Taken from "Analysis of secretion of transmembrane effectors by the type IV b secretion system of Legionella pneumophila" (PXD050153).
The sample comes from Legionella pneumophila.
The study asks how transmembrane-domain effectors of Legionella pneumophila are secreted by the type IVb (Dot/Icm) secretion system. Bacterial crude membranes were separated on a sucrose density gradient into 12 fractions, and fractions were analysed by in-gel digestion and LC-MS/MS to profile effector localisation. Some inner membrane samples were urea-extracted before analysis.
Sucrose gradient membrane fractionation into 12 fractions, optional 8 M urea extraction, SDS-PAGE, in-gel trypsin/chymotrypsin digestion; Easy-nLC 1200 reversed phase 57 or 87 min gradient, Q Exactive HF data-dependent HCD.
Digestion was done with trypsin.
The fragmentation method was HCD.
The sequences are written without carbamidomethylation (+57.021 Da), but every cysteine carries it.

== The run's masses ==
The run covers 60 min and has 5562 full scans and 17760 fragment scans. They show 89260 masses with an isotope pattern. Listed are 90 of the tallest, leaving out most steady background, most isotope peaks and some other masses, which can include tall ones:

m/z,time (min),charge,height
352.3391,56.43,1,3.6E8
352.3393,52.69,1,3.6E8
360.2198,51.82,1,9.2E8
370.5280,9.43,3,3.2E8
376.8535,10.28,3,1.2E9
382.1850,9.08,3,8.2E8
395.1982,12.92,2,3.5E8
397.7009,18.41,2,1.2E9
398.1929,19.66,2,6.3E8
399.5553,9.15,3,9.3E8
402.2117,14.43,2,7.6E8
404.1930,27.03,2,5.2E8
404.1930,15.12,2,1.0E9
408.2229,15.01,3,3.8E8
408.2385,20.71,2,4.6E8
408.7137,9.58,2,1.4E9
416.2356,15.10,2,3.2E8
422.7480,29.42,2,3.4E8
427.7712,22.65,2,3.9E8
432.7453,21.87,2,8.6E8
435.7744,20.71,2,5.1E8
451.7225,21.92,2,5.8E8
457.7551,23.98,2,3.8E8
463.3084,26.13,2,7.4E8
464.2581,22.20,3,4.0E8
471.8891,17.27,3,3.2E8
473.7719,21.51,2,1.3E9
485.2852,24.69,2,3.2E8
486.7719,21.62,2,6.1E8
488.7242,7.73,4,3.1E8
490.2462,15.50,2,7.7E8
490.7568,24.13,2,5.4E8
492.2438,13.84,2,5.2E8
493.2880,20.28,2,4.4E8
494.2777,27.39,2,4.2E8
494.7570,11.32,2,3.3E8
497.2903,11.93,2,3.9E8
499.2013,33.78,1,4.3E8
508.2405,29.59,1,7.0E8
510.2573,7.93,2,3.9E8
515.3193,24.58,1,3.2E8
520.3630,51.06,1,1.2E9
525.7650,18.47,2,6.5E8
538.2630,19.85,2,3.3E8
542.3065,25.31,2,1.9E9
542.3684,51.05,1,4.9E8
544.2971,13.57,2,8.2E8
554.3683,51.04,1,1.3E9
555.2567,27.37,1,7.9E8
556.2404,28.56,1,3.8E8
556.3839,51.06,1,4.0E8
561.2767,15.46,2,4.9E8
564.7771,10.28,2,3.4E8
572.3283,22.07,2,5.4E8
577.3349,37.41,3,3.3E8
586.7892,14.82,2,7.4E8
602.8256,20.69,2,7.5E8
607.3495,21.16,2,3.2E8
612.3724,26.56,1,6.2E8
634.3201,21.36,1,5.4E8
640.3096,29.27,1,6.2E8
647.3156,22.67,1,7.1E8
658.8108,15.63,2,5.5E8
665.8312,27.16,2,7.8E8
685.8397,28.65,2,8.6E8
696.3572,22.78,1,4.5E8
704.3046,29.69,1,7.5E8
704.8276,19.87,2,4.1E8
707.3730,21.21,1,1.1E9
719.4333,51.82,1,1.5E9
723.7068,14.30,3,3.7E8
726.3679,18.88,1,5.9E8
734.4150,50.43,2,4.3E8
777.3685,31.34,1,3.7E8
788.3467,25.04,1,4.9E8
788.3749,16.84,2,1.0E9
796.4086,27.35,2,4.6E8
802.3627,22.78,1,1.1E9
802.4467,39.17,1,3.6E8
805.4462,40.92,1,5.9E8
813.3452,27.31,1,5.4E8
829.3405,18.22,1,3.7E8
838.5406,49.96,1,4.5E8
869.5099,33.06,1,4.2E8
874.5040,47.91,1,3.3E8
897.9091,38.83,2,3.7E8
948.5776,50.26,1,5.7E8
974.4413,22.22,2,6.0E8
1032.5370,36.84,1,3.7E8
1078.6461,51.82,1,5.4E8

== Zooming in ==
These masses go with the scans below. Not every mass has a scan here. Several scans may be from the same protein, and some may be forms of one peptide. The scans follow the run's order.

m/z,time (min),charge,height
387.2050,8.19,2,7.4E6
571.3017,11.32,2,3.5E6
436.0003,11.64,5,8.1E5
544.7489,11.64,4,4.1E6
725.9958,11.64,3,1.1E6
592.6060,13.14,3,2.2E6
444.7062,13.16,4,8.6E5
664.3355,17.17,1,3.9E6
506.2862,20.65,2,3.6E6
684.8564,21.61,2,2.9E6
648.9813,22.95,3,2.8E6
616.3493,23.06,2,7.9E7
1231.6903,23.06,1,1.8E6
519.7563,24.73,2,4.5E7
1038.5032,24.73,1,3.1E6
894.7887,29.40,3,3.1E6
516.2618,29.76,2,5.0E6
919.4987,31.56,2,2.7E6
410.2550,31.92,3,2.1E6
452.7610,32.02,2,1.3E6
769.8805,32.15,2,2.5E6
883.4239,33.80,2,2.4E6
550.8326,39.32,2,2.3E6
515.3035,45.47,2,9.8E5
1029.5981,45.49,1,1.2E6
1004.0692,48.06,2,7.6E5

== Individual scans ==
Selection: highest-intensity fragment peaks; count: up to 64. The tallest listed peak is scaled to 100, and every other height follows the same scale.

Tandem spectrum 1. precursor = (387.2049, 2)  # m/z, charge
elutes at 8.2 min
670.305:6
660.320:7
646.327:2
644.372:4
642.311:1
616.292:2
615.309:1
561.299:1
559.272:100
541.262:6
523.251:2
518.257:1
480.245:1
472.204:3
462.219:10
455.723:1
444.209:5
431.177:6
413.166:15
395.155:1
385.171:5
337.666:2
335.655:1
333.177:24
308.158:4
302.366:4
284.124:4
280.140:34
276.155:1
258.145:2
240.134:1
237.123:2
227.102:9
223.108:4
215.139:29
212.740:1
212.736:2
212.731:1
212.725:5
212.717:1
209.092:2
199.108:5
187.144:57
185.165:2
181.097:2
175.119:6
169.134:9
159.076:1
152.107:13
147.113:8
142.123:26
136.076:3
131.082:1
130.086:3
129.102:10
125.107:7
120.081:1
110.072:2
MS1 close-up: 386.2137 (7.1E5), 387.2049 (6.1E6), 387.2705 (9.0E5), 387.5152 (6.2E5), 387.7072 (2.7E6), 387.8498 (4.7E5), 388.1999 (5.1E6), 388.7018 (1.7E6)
Putative peptide: LTPEGEK [0.98]
Source protein: Putative outer membrane lipoprotein (lpg1026, Q5ZWQ9)
Fragment matches: 147.113 y1 | 276.155 y2 | 333.177 y3 | 462.219 y4 | 559.272 y5 | 280.140 y5^2 | 660.320 y6 | 215.139 b2 | 129.102 y1-H2O | 130.086 y1-NH3 | 258.145 y2-H2O | 444.209 y4-H2O | 541.262 y5-H2O | 642.311 y6-H2O | 480.245 b5-H2O | 187.144 a2 | 181.097 int TP-H2O | 199.108 int TP | 209.092 int PE-H2O | 227.102 int PE | 284.124 int PEG | 385.171 int TPEG | 413.166 int PEGE

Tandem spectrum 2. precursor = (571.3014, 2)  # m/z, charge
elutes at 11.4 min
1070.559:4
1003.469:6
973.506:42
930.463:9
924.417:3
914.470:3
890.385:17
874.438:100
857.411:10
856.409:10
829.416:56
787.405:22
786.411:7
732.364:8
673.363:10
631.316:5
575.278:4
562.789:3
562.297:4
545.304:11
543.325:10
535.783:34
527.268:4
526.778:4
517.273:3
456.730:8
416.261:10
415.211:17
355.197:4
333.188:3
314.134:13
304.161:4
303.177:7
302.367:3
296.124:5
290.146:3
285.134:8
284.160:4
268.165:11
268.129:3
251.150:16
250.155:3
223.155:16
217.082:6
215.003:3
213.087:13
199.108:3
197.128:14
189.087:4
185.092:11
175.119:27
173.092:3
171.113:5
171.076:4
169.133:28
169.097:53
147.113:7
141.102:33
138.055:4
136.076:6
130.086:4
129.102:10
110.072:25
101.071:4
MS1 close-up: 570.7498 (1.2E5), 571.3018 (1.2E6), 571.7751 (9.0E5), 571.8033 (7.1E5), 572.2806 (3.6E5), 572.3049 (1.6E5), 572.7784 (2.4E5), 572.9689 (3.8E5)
Putative peptide: APVSNQELQR [0.99]
Source protein: Pitrilysin family protein (O6C86_00385, A0AAP3HBE7)
Fragment matches: 175.119 y1 | 303.177 y2 | 416.261 y3 | 545.304 y4 | 673.363 y5 | 787.405 y6 | 874.438 y7 | 973.506 y8 | 1070.559 y9 | 535.783 y9^2 | 169.097 b2 | 268.165 b3 | 355.197 b4 | 857.411 y7-NH3 | 526.778 y9-H2O^2 | 527.268 y9-NH3^2 | 250.155 b3-H2O | 141.102 a2 | 562.297 precursor-H2O^2 | 562.789 precursor-NH3^2 | 169.133 int PV-CO | 197.128 int PV | 284.160 int PVS | 101.071 imm Q

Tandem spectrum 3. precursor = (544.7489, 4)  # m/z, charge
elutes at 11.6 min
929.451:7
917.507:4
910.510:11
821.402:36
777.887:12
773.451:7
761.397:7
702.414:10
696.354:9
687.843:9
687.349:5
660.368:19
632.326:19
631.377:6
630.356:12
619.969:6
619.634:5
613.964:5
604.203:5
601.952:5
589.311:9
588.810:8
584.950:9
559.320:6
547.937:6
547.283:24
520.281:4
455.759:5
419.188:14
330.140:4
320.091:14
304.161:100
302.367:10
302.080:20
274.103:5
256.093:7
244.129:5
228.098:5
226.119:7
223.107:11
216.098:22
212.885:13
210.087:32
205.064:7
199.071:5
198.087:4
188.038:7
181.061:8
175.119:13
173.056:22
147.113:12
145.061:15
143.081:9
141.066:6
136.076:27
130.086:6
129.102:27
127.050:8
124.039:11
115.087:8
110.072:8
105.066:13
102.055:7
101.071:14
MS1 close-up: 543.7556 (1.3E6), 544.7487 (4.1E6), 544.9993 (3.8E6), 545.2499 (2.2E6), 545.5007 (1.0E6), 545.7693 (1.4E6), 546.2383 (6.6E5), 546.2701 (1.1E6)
Putative peptide: N(+0.98)GM(+15.99)SQSYQSHEHLIKDER [0.98]
Source protein: Putative outer membrane lipoprotein (lpg1026, Q5ZWQ9)
Fragment matches: 175.119 y1 | 304.161 y2 | 419.188 y3 | 547.283 y4 | 660.368 y5 | 773.451 y6 | 910.510 y7 | 455.759 y7^2 | 520.281 y8^2 | 588.810 y9^2 | 632.326 y10^2 | 696.354 y11^2 | 777.887 y12^2 | 821.402 y13^2 | 547.937 y13^3 | 619.634 y15^3 | 173.056 b2 | 320.091 b3 | 687.349 y11-H2O^2 | 687.843 y11-NH3^2 | 256.093 b3-CH4SO | 302.080 b3-H2O | 604.203 b6-H2O | 145.061 a2 | 198.087 int SQ-H2O | 205.064 int GM(+15.99) | 216.098 int SQ | 244.129 int KD | 101.071 imm Q | 102.055 imm E | 110.072 imm H | 136.076 imm Y | 589.311 y9^2 M+1 | 619.969 y15^3 M+1

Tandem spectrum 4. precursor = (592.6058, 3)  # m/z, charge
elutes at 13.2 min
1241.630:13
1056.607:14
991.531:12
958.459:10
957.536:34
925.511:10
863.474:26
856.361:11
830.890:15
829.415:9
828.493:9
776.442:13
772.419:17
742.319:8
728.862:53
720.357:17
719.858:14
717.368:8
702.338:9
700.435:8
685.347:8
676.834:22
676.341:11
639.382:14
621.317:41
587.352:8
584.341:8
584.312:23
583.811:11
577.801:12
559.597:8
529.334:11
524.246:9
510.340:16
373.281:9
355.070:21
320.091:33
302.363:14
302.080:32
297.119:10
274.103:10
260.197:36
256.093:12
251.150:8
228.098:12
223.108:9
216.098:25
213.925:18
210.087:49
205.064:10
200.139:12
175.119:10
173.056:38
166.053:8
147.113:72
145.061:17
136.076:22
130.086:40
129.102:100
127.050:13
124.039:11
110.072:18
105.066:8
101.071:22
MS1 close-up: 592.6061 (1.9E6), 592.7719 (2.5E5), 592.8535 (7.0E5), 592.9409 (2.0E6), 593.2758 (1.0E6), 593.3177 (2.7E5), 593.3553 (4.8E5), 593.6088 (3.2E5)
Against scan 3, this peptide measures about 400.17 Da lighter. Recurring here: scan 3's b2 and b3. Shifted by that mass, divided by the ion's charge: that scan's y4 to 147.113 (y1 here), y5 to 260.197 (y2 here), y6 to 373.281 (y3 here), y7 to 510.340 (y4 here), y12^2 to 577.801 (y9^2 here).
Putative peptide: N(+0.98)GM(+15.99)SQSYQSHEHLIK [0.99]
Source protein: Putative outer membrane lipoprotein (lpg1026, Q5ZWQ9)
Fragment matches: 147.113 y1 | 260.197 y2 | 373.281 y3 | 510.340 y4 | 639.382 y5 | 776.442 y6 | 863.474 y7 | 991.531 y8 | 577.801 y9^2 | 1241.630 y10 | 621.317 y10^2 | 685.347 y11^2 | 728.862 y12^2 | 830.890 y14^2 | 173.056 b2 | 320.091 b3 | 129.102 y1-H2O | 130.086 y1-NH3 | 676.341 y11-H2O^2 | 676.834 y11-NH3^2 | 719.858 y12-H2O^2 | 256.093 b3-CH4SO | 302.080 b3-H2O | 145.061 a2 | 205.064 int GM(+15.99) | 216.098 int SQ | 251.150 int HL | 101.071 imm Q | 110.072 imm H | 136.076 imm Y | 720.357 y12-H2O^2 M+1

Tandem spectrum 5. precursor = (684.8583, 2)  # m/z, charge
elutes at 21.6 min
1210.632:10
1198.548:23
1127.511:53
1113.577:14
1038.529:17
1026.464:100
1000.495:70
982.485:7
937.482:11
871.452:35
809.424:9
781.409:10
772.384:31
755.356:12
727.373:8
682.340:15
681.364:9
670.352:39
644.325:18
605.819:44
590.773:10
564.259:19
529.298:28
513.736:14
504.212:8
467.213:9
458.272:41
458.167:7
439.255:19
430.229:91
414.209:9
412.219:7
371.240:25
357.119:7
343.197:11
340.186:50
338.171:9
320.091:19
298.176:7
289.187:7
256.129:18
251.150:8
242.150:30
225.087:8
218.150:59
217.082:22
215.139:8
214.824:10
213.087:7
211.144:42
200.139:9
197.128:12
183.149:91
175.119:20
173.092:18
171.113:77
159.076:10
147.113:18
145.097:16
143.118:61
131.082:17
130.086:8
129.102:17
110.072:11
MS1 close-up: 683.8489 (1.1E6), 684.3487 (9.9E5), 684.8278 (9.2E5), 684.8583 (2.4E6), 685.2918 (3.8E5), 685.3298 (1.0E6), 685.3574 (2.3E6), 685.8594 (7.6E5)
Putative peptide: TDLTQQYVEAAK with an M+2 precursor [0.25] / other [0.75]
Source protein: adenosine deaminase (JBK99_07790, A0AAN5Q3M2), if the peptide is right
Fragment matches: 147.113 y1 | 218.150 y2 | 289.187 y3 | 217.082 b2 | 129.102 y1-H2O | 130.086 y1-NH3 | 200.139 y2-H2O

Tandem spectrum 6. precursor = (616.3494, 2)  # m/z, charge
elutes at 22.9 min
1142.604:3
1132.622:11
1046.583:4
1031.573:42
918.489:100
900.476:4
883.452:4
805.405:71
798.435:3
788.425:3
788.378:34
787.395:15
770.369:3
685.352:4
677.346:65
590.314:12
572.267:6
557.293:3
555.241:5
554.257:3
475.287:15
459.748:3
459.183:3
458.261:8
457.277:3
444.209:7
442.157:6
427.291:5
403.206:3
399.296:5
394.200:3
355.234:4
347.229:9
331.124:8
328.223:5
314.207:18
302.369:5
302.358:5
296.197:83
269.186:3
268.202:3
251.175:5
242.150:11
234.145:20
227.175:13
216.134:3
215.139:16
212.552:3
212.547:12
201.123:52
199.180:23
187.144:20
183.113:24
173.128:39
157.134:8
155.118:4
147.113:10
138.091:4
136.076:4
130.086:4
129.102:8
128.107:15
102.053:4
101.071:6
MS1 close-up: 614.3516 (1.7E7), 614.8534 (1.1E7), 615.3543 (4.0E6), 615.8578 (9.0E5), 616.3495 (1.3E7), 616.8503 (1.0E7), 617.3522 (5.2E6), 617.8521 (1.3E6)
Putative peptide: VTILQSDQLSK [0.99]
Source protein: Putative outer membrane lipoprotein (lpg1026, Q5ZWQ9)
Fragment matches: 147.113 y1 | 234.145 y2 | 347.229 y3 | 475.287 y4 | 590.314 y5 | 677.346 y6 | 805.405 y7 | 403.206 y7^2 | 918.489 y8 | 459.748 y8^2 | 1031.573 y9 | 1132.622 y10 | 201.123 b2 | 314.207 b3 | 427.291 b4 | 129.102 y1-H2O | 130.086 y1-NH3 | 216.134 y2-H2O | 457.277 y4-H2O | 458.261 y4-NH3 | 787.395 y7-H2O | 788.378 y7-NH3 | 394.200 y7-H2O^2 | 900.476 y8-H2O | 183.113 b2-H2O | 296.197 b3-H2O | 173.128 a2 | 399.296 a4 | 187.144 int TI-CO | 199.180 int IL-CO | 215.139 int TI | 227.175 int IL | 242.150 int LQ | 328.223 int TIL | 331.124 int QSD | 355.234 int ILQ | 444.209 int LQSD | 459.183 int QSDQ | 101.071 imm Q

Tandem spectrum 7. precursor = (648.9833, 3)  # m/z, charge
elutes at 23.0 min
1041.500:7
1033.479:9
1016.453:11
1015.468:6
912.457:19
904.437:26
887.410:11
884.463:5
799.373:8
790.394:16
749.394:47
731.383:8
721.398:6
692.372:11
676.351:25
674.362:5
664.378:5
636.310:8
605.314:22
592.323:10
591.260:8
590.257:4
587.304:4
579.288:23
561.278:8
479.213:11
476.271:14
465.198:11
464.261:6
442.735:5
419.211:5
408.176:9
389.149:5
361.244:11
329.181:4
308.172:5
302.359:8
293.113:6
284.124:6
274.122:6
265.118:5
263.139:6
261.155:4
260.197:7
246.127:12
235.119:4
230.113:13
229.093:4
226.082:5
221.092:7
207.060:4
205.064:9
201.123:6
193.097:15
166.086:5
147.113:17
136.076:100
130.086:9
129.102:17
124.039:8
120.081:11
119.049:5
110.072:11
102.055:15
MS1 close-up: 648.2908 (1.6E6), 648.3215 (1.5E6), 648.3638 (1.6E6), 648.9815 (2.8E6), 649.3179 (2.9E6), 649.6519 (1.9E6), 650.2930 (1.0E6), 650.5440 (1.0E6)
Putative peptide: IGHGVDIGYENNAEDTLK [0.99]
Source protein: adenosine deaminase (JBK99_07790, A0AAN5Q3M2)
Fragment matches: 147.113 y1 | 260.197 y2 | 361.244 y3 | 476.271 y4 | 605.314 y5 | 676.351 y6 | 790.394 y7 | 904.437 y8 | 1033.479 y9 | 308.172 b3 | 464.261 b5 | 579.288 b6 | 692.372 b7 | 749.394 b8 | 912.457 b9 | 1041.500 b10 | 129.102 y1-H2O | 130.086 y1-NH3 | 587.304 y5-H2O | 887.410 y8-NH3 | 1015.468 y9-H2O | 1016.453 y9-NH3 | 590.257 y10-NH3^2 | 561.278 b6-H2O | 674.362 b7-H2O | 731.383 b8-H2O | 664.378 a7 | 721.398 a8 | 884.463 a9 | 193.097 int GY-CO | 221.092 int GY | 229.093 int NN | 265.118 int YE-CO | 293.113 int YE | 102.055 imm E | 110.072 imm H | 136.076 imm Y

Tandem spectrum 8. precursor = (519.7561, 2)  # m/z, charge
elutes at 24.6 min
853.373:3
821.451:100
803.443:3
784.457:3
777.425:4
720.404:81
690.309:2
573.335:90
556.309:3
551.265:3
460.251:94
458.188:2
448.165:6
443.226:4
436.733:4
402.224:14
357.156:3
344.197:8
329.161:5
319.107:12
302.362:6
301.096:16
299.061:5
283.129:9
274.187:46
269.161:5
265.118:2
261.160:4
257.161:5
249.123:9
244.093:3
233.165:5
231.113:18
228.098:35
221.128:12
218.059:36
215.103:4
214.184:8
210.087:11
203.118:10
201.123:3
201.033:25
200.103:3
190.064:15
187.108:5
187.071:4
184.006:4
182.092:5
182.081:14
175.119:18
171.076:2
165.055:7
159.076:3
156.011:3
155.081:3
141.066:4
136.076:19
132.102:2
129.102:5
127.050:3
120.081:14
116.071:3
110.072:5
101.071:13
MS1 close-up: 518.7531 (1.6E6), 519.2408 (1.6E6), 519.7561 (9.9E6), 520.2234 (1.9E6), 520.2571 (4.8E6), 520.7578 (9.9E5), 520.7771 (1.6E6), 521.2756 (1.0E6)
Putative peptide: GCTFLGEVR [0.99]
Source protein: Putative outer membrane lipoprotein (lpg1026, Q5ZWQ9)
Fragment matches: 175.119 y1 | 274.187 y2 | 460.251 y4 | 573.335 y5 | 720.404 y6 | 821.451 y7 | 218.059 b2 | 319.107 b3 | 257.161 y2-NH3 | 443.226 y4-NH3 | 556.309 y5-NH3 | 803.443 y7-H2O | 402.224 y7-H2O^2 | 301.096 b3-H2O | 448.165 b4-H2O | 190.064 a2 | 159.076 int GE-CO | 187.071 int GE | 221.128 int TF-CO | 231.113 int TF-H2O | 233.165 int FL-CO | 249.123 int TF | 261.160 int FL | 120.081 imm F

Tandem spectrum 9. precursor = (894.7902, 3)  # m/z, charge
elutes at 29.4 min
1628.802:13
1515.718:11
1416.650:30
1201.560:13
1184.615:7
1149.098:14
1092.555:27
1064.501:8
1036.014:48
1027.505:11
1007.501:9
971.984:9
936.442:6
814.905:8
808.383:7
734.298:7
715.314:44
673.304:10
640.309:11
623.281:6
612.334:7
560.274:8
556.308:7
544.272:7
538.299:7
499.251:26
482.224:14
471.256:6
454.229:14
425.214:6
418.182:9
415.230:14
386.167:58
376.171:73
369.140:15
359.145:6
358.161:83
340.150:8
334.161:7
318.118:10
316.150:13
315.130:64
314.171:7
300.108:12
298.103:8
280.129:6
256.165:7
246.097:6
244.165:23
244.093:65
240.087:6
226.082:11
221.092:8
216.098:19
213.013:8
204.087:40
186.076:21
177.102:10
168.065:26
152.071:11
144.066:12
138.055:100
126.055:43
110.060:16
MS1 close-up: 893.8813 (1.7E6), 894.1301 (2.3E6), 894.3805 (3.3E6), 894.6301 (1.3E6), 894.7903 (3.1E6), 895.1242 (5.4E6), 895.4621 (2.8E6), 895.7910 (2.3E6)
Putative peptide: NEAALLGANTVLVSQHQQTYEGNPK [0.99]
Source protein: Putative outer membrane lipoprotein (lpg1026, Q5ZWQ9)
Fragment matches: 244.165 y2 | 415.230 y4 | 544.272 y5 | 808.383 y7 | 936.442 y8 | 1064.501 y9 | 1201.560 y10 | 1416.650 y12 | 1515.718 y13 | 1628.802 y14 | 814.905 y14^2 | 971.984 y17^2 | 1007.501 y18^2 | 1036.014 y19^2 | 1092.555 y20^2 | 1149.098 y21^2 | 1184.615 y22^2 | 244.093 b2 | 315.130 b3 | 386.167 b4 | 499.251 b5 | 612.334 b6 | 1027.505 y19-NH3^2 | 226.082 b2-H2O | 298.103 b3-NH3 | 369.140 b4-NH3 | 482.224 b5-NH3 | 216.098 a2 | 471.256 a5 | 256.165 int AAL

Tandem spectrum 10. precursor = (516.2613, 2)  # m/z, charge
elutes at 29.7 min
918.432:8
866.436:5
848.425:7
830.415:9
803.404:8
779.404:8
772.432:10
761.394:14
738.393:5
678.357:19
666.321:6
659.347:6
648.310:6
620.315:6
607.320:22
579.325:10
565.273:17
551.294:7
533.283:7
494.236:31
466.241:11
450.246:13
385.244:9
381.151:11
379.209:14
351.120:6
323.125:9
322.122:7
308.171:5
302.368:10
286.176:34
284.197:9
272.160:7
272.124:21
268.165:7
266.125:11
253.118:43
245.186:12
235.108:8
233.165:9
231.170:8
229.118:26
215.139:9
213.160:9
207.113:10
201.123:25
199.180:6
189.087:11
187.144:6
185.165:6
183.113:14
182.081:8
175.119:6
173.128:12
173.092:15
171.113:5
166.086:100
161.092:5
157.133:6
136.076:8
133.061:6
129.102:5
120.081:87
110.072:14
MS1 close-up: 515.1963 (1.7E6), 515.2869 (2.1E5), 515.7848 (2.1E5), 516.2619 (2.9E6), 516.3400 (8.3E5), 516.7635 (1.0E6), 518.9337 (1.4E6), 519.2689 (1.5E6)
Putative peptide: LDAGHLATSF [0.99]
Source protein: Pitrilysin family protein (O6C86_00385, A0AAP3HBE7)
Fragment matches: 166.086 y1 | 253.118 y2 | 803.404 y8 | 918.432 y9 | 229.118 b2 | 494.236 b5 | 607.320 b6 | 678.357 b7 | 779.404 b8 | 866.436 b9 | 235.108 y2-H2O | 761.394 b8-H2O | 848.425 b9-H2O | 201.123 a2 | 272.160 a3 | 466.241 a5 | 579.325 a6 | 161.092 int TS-CO | 173.092 int AT | 189.087 int TS | 266.125 int AGH | 268.165 int LAT-H2O | 286.176 int LAT | 308.171 int GHL | 379.209 int AGHL | 381.151 int DAGH | 110.072 imm H | 120.081 imm F

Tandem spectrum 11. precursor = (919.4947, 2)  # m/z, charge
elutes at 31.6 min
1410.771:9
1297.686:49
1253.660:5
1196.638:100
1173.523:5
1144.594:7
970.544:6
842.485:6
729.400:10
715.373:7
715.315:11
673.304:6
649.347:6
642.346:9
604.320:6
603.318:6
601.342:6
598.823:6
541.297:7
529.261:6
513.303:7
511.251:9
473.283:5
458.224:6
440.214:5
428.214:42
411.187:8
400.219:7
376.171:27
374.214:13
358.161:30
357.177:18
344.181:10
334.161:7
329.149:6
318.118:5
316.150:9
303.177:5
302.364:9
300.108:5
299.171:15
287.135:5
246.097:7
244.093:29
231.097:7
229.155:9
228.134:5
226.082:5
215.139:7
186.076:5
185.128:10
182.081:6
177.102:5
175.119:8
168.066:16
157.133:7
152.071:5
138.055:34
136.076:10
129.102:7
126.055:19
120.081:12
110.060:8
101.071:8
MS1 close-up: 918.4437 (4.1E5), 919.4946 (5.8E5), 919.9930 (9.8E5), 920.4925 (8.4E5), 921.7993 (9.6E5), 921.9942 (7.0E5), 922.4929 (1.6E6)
Putative peptide: AINEITPEQIQQVAQR [0.99]
Source protein: Pitrilysin family protein (O6C86_00385, A0AAP3HBE7)
Fragment matches: 175.119 y1 | 303.177 y2 | 374.214 y3 | 473.283 y4 | 601.342 y5 | 729.400 y6 | 842.485 y7 | 970.544 y8 | 1196.638 y10 | 598.823 y10^2 | 1297.686 y11 | 649.347 y11^2 | 1410.771 y12 | 185.128 b2 | 299.171 b3 | 428.214 b4 | 541.297 b5 | 642.346 b6 | 411.187 b4-NH3 | 157.133 a2 | 400.219 a4 | 513.303 a5 | 215.139 int IT | 226.082 int NE-H2O | 228.134 int IN | 244.093 int NE | 344.181 int EIT | 357.177 int INE | 458.224 int NEIT | 101.071 imm Q

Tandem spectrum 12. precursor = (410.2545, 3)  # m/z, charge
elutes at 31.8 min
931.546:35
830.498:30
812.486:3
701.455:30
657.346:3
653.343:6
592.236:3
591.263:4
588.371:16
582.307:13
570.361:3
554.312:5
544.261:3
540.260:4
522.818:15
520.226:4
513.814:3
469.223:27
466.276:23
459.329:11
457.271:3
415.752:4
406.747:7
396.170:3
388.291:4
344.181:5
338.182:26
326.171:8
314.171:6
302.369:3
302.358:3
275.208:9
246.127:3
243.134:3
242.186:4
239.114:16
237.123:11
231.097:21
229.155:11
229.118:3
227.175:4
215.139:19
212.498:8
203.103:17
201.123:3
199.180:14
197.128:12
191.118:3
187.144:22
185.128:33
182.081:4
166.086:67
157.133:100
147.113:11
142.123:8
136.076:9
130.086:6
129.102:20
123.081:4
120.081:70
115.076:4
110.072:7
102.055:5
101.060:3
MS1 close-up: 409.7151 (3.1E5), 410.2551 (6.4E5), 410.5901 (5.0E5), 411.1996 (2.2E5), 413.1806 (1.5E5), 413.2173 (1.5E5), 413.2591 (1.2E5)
Putative peptide: ALITELEALKK [0.99]
Source protein: Pitrilysin family protein (O6C86_00385, A0AAP3HBE7)
Fragment matches: 147.113 y1 | 275.208 y2 | 388.291 y3 | 459.329 y4 | 588.371 y5 | 701.455 y6 | 830.498 y7 | 415.752 y7^2 | 931.546 y8 | 466.276 y8^2 | 522.818 y9^2 | 185.128 b2 | 129.102 y1-H2O | 130.086 y1-NH3 | 570.361 y5-H2O | 812.486 y7-H2O | 406.747 y7-H2O^2 | 457.271 y8-H2O^2 | 513.814 y9-H2O^2 | 157.133 a2 | 187.144 int IT-CO | 197.128 int IT-H2O | 199.180 int LI-CO | 203.103 int TE-CO | 215.139 int IT | 227.175 int LI | 231.097 int TE | 242.186 int LK | 243.134 int EL | 314.171 int LEA | 326.171 int ITE-H2O | 344.181 int ITE | 102.055 imm E

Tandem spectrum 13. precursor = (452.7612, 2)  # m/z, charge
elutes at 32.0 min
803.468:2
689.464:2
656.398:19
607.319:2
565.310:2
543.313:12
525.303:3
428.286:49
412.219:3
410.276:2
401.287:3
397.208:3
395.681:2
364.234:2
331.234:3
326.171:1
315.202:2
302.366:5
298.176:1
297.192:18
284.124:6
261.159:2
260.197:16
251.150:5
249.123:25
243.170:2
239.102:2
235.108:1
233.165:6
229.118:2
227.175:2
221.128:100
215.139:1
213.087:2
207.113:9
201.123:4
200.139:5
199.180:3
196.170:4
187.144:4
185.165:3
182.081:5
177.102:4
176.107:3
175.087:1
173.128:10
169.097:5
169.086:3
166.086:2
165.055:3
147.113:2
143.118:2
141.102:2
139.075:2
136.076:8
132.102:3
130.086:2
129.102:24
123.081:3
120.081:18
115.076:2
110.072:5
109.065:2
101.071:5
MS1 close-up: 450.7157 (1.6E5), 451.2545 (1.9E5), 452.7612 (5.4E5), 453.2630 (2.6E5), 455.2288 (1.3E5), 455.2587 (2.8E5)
Putative peptide: TFIDPAKL [0.99]
Source protein: UPF0114 protein C3928_09480 (C3928_09480, A0A0C9NXX9)
Fragment matches: 132.102 y1 | 260.197 y2 | 331.234 y3 | 428.286 y4 | 543.313 y5 | 656.398 y6 | 803.468 y7 | 249.123 b2 | 243.170 y2-NH3 | 410.276 y4-H2O | 525.303 y5-H2O | 221.128 a2 | 141.102 int PA-CO | 169.097 int PA | 200.139 int AK | 201.123 int ID-CO | 213.087 int DP | 229.118 int ID | 233.165 int FI-CO | 261.159 int FI | 284.124 int DPA | 297.192 int PAK | 326.171 int IDP | 397.208 int IDPA | 412.219 int DPAK | 120.081 imm F

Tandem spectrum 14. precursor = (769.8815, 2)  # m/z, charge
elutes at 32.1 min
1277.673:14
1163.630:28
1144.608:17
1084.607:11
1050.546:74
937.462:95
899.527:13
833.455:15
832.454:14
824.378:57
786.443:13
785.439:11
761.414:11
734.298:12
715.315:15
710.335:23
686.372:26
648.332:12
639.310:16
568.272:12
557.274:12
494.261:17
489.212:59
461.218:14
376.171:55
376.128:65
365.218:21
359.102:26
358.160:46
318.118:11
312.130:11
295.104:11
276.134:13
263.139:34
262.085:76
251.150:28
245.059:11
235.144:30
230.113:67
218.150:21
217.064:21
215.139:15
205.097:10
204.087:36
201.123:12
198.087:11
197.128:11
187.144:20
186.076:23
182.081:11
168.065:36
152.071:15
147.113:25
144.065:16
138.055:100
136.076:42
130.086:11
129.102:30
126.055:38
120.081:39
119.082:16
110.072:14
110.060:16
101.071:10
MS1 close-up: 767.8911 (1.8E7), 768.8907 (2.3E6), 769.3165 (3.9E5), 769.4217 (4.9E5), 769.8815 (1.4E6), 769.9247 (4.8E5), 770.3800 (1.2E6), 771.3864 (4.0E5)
Putative peptide: M(+15.99)NNLLLNSEEFAK [0.99]
Source protein: Pitrilysin family protein (O6C86_00385, A0AAP3HBE7)
Fragment matches: 147.113 y1 | 218.150 y2 | 365.218 y3 | 494.261 y4 | 710.335 y6 | 824.378 y7 | 937.462 y8 | 1050.546 y9 | 1163.630 y10 | 1277.673 y11 | 262.085 b2 | 376.128 b3 | 489.212 b4 | 129.102 y1-H2O | 130.086 y1-NH3 | 201.123 y2-NH3 | 198.087 b2-CH4SO | 245.059 b2-NH3 | 312.130 b3-CH4SO | 359.102 b3-NH3 | 461.218 a4 | 120.081 imm F

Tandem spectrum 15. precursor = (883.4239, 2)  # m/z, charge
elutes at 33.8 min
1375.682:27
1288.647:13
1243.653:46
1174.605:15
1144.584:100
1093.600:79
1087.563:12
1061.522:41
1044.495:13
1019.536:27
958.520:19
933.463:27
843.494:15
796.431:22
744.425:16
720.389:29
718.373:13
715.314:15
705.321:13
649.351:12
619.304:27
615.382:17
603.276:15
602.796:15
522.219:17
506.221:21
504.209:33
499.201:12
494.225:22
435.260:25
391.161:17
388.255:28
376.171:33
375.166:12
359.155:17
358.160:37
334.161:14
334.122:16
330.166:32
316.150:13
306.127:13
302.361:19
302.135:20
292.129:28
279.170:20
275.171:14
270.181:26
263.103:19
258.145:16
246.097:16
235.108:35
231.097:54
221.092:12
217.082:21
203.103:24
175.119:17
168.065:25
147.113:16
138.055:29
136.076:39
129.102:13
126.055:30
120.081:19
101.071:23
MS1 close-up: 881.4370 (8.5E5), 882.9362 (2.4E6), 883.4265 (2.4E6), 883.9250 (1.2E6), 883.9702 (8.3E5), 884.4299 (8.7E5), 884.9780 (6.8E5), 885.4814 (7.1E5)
Putative peptide: DFQSNIQNTVLESDR [0.99]
Source protein: adenosine deaminase (JBK99_07790, A0AAN5Q3M2)
Fragment matches: 175.119 y1 | 506.221 y4 | 619.304 y5 | 718.373 y6 | 933.463 y8 | 1061.522 y9 | 1174.605 y10 | 1288.647 y11 | 1375.682 y12 | 263.103 b2 | 391.161 b3 | 705.321 b6 | 1044.495 y9-NH3 | 235.108 a2 | 330.166 int LES | 101.071 imm Q | 120.081 imm F

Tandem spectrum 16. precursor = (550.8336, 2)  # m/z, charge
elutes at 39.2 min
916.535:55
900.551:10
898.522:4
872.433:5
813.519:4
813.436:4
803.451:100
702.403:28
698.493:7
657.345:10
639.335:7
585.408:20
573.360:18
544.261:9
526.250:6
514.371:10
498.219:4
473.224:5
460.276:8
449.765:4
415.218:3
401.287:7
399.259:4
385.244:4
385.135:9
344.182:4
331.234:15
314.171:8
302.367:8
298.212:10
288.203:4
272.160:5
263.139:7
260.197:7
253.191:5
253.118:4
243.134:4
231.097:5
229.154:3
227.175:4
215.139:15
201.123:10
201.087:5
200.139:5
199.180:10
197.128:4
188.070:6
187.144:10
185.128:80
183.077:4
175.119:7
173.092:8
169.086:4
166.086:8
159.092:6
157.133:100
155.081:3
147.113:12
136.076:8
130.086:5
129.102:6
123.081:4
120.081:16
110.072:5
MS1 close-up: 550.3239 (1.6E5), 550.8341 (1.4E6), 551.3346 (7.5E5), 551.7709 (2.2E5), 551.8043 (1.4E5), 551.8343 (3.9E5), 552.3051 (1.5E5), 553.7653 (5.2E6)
Relative to scan 12, the neutral mass is about 128.09 Da lighter. The peaks in common include scan 12's b2 and y1. Moved by the same mass: that scan's y3 to 260.197 (y2 here), y4 to 331.234 (y3 here), y5 to 460.276 (y4 here), y6 to 573.360 (y5 here), y7 to 702.403 (y6 here).
Putative peptide: ALITELEALK [0.99]
Source protein: Pitrilysin family protein (O6C86_00385, A0AAP3HBE7)
Fragment matches: 147.113 y1 | 260.197 y2 | 331.234 y3 | 460.276 y4 | 573.360 y5 | 702.403 y6 | 803.451 y7 | 916.535 y8 | 185.128 b2 | 298.212 b3 | 399.259 b4 | 129.102 y1-H2O | 130.086 y1-NH3 | 898.522 y8-H2O | 449.765 y8-H2O^2 | 157.133 a2 | 173.092 int EA-CO | 183.077 int EA-H2O | 187.144 int IT-CO | 197.128 int IT-H2O | 199.180 int LI-CO | 201.087 int EA | 215.139 int IT | 227.175 int LI | 231.097 int TE | 243.134 int EL | 314.171 int LEA | 344.182 int ITE | 473.224 int TELE

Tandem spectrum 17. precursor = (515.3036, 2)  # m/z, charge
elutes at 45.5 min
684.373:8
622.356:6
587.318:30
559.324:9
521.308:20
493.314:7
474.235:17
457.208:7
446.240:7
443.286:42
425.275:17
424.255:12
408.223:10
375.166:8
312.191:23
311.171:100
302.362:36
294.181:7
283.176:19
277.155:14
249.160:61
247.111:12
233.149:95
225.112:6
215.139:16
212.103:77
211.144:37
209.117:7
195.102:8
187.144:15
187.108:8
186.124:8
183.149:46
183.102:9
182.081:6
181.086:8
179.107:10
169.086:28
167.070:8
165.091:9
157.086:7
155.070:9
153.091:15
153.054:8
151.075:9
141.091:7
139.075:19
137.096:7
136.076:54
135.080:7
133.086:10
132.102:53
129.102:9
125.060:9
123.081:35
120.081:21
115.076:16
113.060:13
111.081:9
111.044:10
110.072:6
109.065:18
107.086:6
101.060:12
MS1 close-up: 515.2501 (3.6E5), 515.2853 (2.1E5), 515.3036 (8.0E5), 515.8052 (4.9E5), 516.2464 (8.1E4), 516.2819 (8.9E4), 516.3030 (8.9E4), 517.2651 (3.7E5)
Putative peptide: IYPNVPITL [0.99]
Source protein: adenosine deaminase (JBK99_07790, A0AAN5Q3M2)
Fragment matches: 132.102 y1 | 233.149 y2 | 443.286 y4 | 277.155 b2 | 587.318 b5 | 684.373 b6 | 215.139 y2-H2O | 425.275 y4-H2O | 249.160 a2 | 559.324 a5 | 294.181 int PIT-H2O | 311.171 int PNV | 312.191 int PIT | 375.166 int YPN | 408.223 int PNVP | 424.255 int NVPI | 474.235 int YPNV | 521.308 int PNVPI | 622.356 int PNVPIT | 136.076 imm Y

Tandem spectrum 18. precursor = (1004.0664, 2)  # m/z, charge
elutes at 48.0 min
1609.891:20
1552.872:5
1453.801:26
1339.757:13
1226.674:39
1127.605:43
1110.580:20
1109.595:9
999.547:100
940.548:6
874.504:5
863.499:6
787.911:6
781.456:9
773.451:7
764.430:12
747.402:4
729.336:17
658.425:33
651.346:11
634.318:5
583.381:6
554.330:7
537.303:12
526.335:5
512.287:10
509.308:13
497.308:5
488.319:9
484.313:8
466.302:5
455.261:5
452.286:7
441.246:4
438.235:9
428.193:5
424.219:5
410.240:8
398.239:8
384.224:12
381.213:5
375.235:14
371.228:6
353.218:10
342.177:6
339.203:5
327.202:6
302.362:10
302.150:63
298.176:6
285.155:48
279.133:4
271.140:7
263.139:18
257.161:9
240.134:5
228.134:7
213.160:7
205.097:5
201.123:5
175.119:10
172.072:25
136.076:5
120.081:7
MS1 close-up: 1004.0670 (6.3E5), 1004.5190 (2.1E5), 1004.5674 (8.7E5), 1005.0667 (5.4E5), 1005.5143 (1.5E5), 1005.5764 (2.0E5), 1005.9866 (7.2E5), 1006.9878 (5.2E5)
Putative peptide: GNLIGVNLVQPEDGIISLR [0.98]
Source protein: adenosine deaminase (JBK99_07790, A0AAN5Q3M2)
Fragment matches: 175.119 y1 | 375.235 y3 | 488.319 y4 | 658.425 y6 | 773.451 y7 | 999.547 y9 | 1127.605 y10 | 1226.674 y11 | 1339.757 y12 | 1453.801 y13 | 1552.872 y14 | 1609.891 y15 | 172.072 b2 | 285.155 b3 | 398.239 b4 | 455.261 b5 | 554.330 b6 | 781.456 b8 | 1109.595 y10-H2O | 1110.580 y10-NH3 | 381.213 b4-NH3 | 438.235 b5-NH3 | 537.303 b6-NH3 | 651.346 b7-NH3 | 764.430 b8-NH3 | 863.499 b9-NH3 | 257.161 a3 | 526.335 a6 | 201.123 int IS | 213.160 int LV | 228.134 int NL | 271.140 int GVN | 327.202 int VNL | 371.228 int GIIS | 384.224 int IGVN

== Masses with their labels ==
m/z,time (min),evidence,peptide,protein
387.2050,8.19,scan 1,LTPEGEK,Putative outer membrane lipoprotein (Q5ZWQ9)
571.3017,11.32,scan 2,APVSNQELQR,Pitrilysin family protein (A0AAP3HBE7)
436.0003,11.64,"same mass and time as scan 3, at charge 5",N(+0.98)GM(+15.99)SQSYQSHEHLIKDER,Putative outer membrane lipoprotein (Q5ZWQ9)
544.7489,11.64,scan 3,N(+0.98)GM(+15.99)SQSYQSHEHLIKDER,Putative outer membrane lipoprotein (Q5ZWQ9)
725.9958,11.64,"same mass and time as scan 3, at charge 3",N(+0.98)GM(+15.99)SQSYQSHEHLIKDER,Putative outer membrane lipoprotein (Q5ZWQ9)
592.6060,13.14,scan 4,N(+0.98)GM(+15.99)SQSYQSHEHLIK,Putative outer membrane lipoprotein (Q5ZWQ9)
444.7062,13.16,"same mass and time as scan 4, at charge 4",N(+0.98)GM(+15.99)SQSYQSHEHLIK,Putative outer membrane lipoprotein (Q5ZWQ9)
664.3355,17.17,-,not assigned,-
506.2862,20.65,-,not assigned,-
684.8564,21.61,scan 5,TDLTQQYVEAAK with an M+2 precursor (only a guess),"adenosine deaminase (A0AAN5Q3M2), if the peptide is right"
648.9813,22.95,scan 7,IGHGVDIGYENNAEDTLK,adenosine deaminase (A0AAN5Q3M2)
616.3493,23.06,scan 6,VTILQSDQLSK,Putative outer membrane lipoprotein (Q5ZWQ9)
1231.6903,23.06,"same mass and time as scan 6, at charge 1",VTILQSDQLSK,Putative outer membrane lipoprotein (Q5ZWQ9)
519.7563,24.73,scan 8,GCTFLGEVR,Putative outer membrane lipoprotein (Q5ZWQ9)
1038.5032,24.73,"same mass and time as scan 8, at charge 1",GCTFLGEVR,Putative outer membrane lipoprotein (Q5ZWQ9)
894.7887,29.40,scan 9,NEAALLGANTVLVSQHQQTYEGNPK,Putative outer membrane lipoprotein (Q5ZWQ9)
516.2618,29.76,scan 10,LDAGHLATSF,Pitrilysin family protein (A0AAP3HBE7)
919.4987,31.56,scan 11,AINEITPEQIQQVAQR,Pitrilysin family protein (A0AAP3HBE7)
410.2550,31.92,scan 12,ALITELEALKK,Pitrilysin family protein (A0AAP3HBE7)
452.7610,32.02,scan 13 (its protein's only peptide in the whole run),TFIDPAKL,UPF0114 protein C3928_09480 (A0A0C9NXX9) (rests on one peptide)
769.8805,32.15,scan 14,M(+15.99)NNLLLNSEEFAK,Pitrilysin family protein (A0AAP3HBE7)
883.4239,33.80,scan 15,DFQSNIQNTVLESDR,adenosine deaminase (A0AAN5Q3M2)
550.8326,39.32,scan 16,ALITELEALK,Pitrilysin family protein (A0AAP3HBE7)
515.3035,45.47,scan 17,IYPNVPITL,adenosine deaminase (A0AAN5Q3M2)
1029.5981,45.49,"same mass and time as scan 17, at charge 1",IYPNVPITL,adenosine deaminase (A0AAN5Q3M2)
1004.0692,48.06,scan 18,GNLIGVNLVQPEDGIISLR,adenosine deaminase (A0AAN5Q3M2)

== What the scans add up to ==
- Scans 1, 3, 4, 6, 8 and 9: 6 peptides of Putative outer membrane lipoprotein (lpg1026, Q5ZWQ9). These scans cover residues 27-53, 58-75 and 80-104 of its 124 residues.
- Scans 2, 10, 11, 12, 14 and 16: 6 peptides of Pitrilysin family protein (O6C86_00385, A0AAP3HBE7). These scans cover residues 108-117, 124-136, 342-362 and 404-419 of its 441 residues.
- Scans 7, 15, 17 and 18: 4 peptides of adenosine deaminase (JBK99_07790, A0AAN5Q3M2). These scans cover residues 196-210, 265-283, 298-306 and 337-354 of its 491 residues. Scan 5 may belong here too.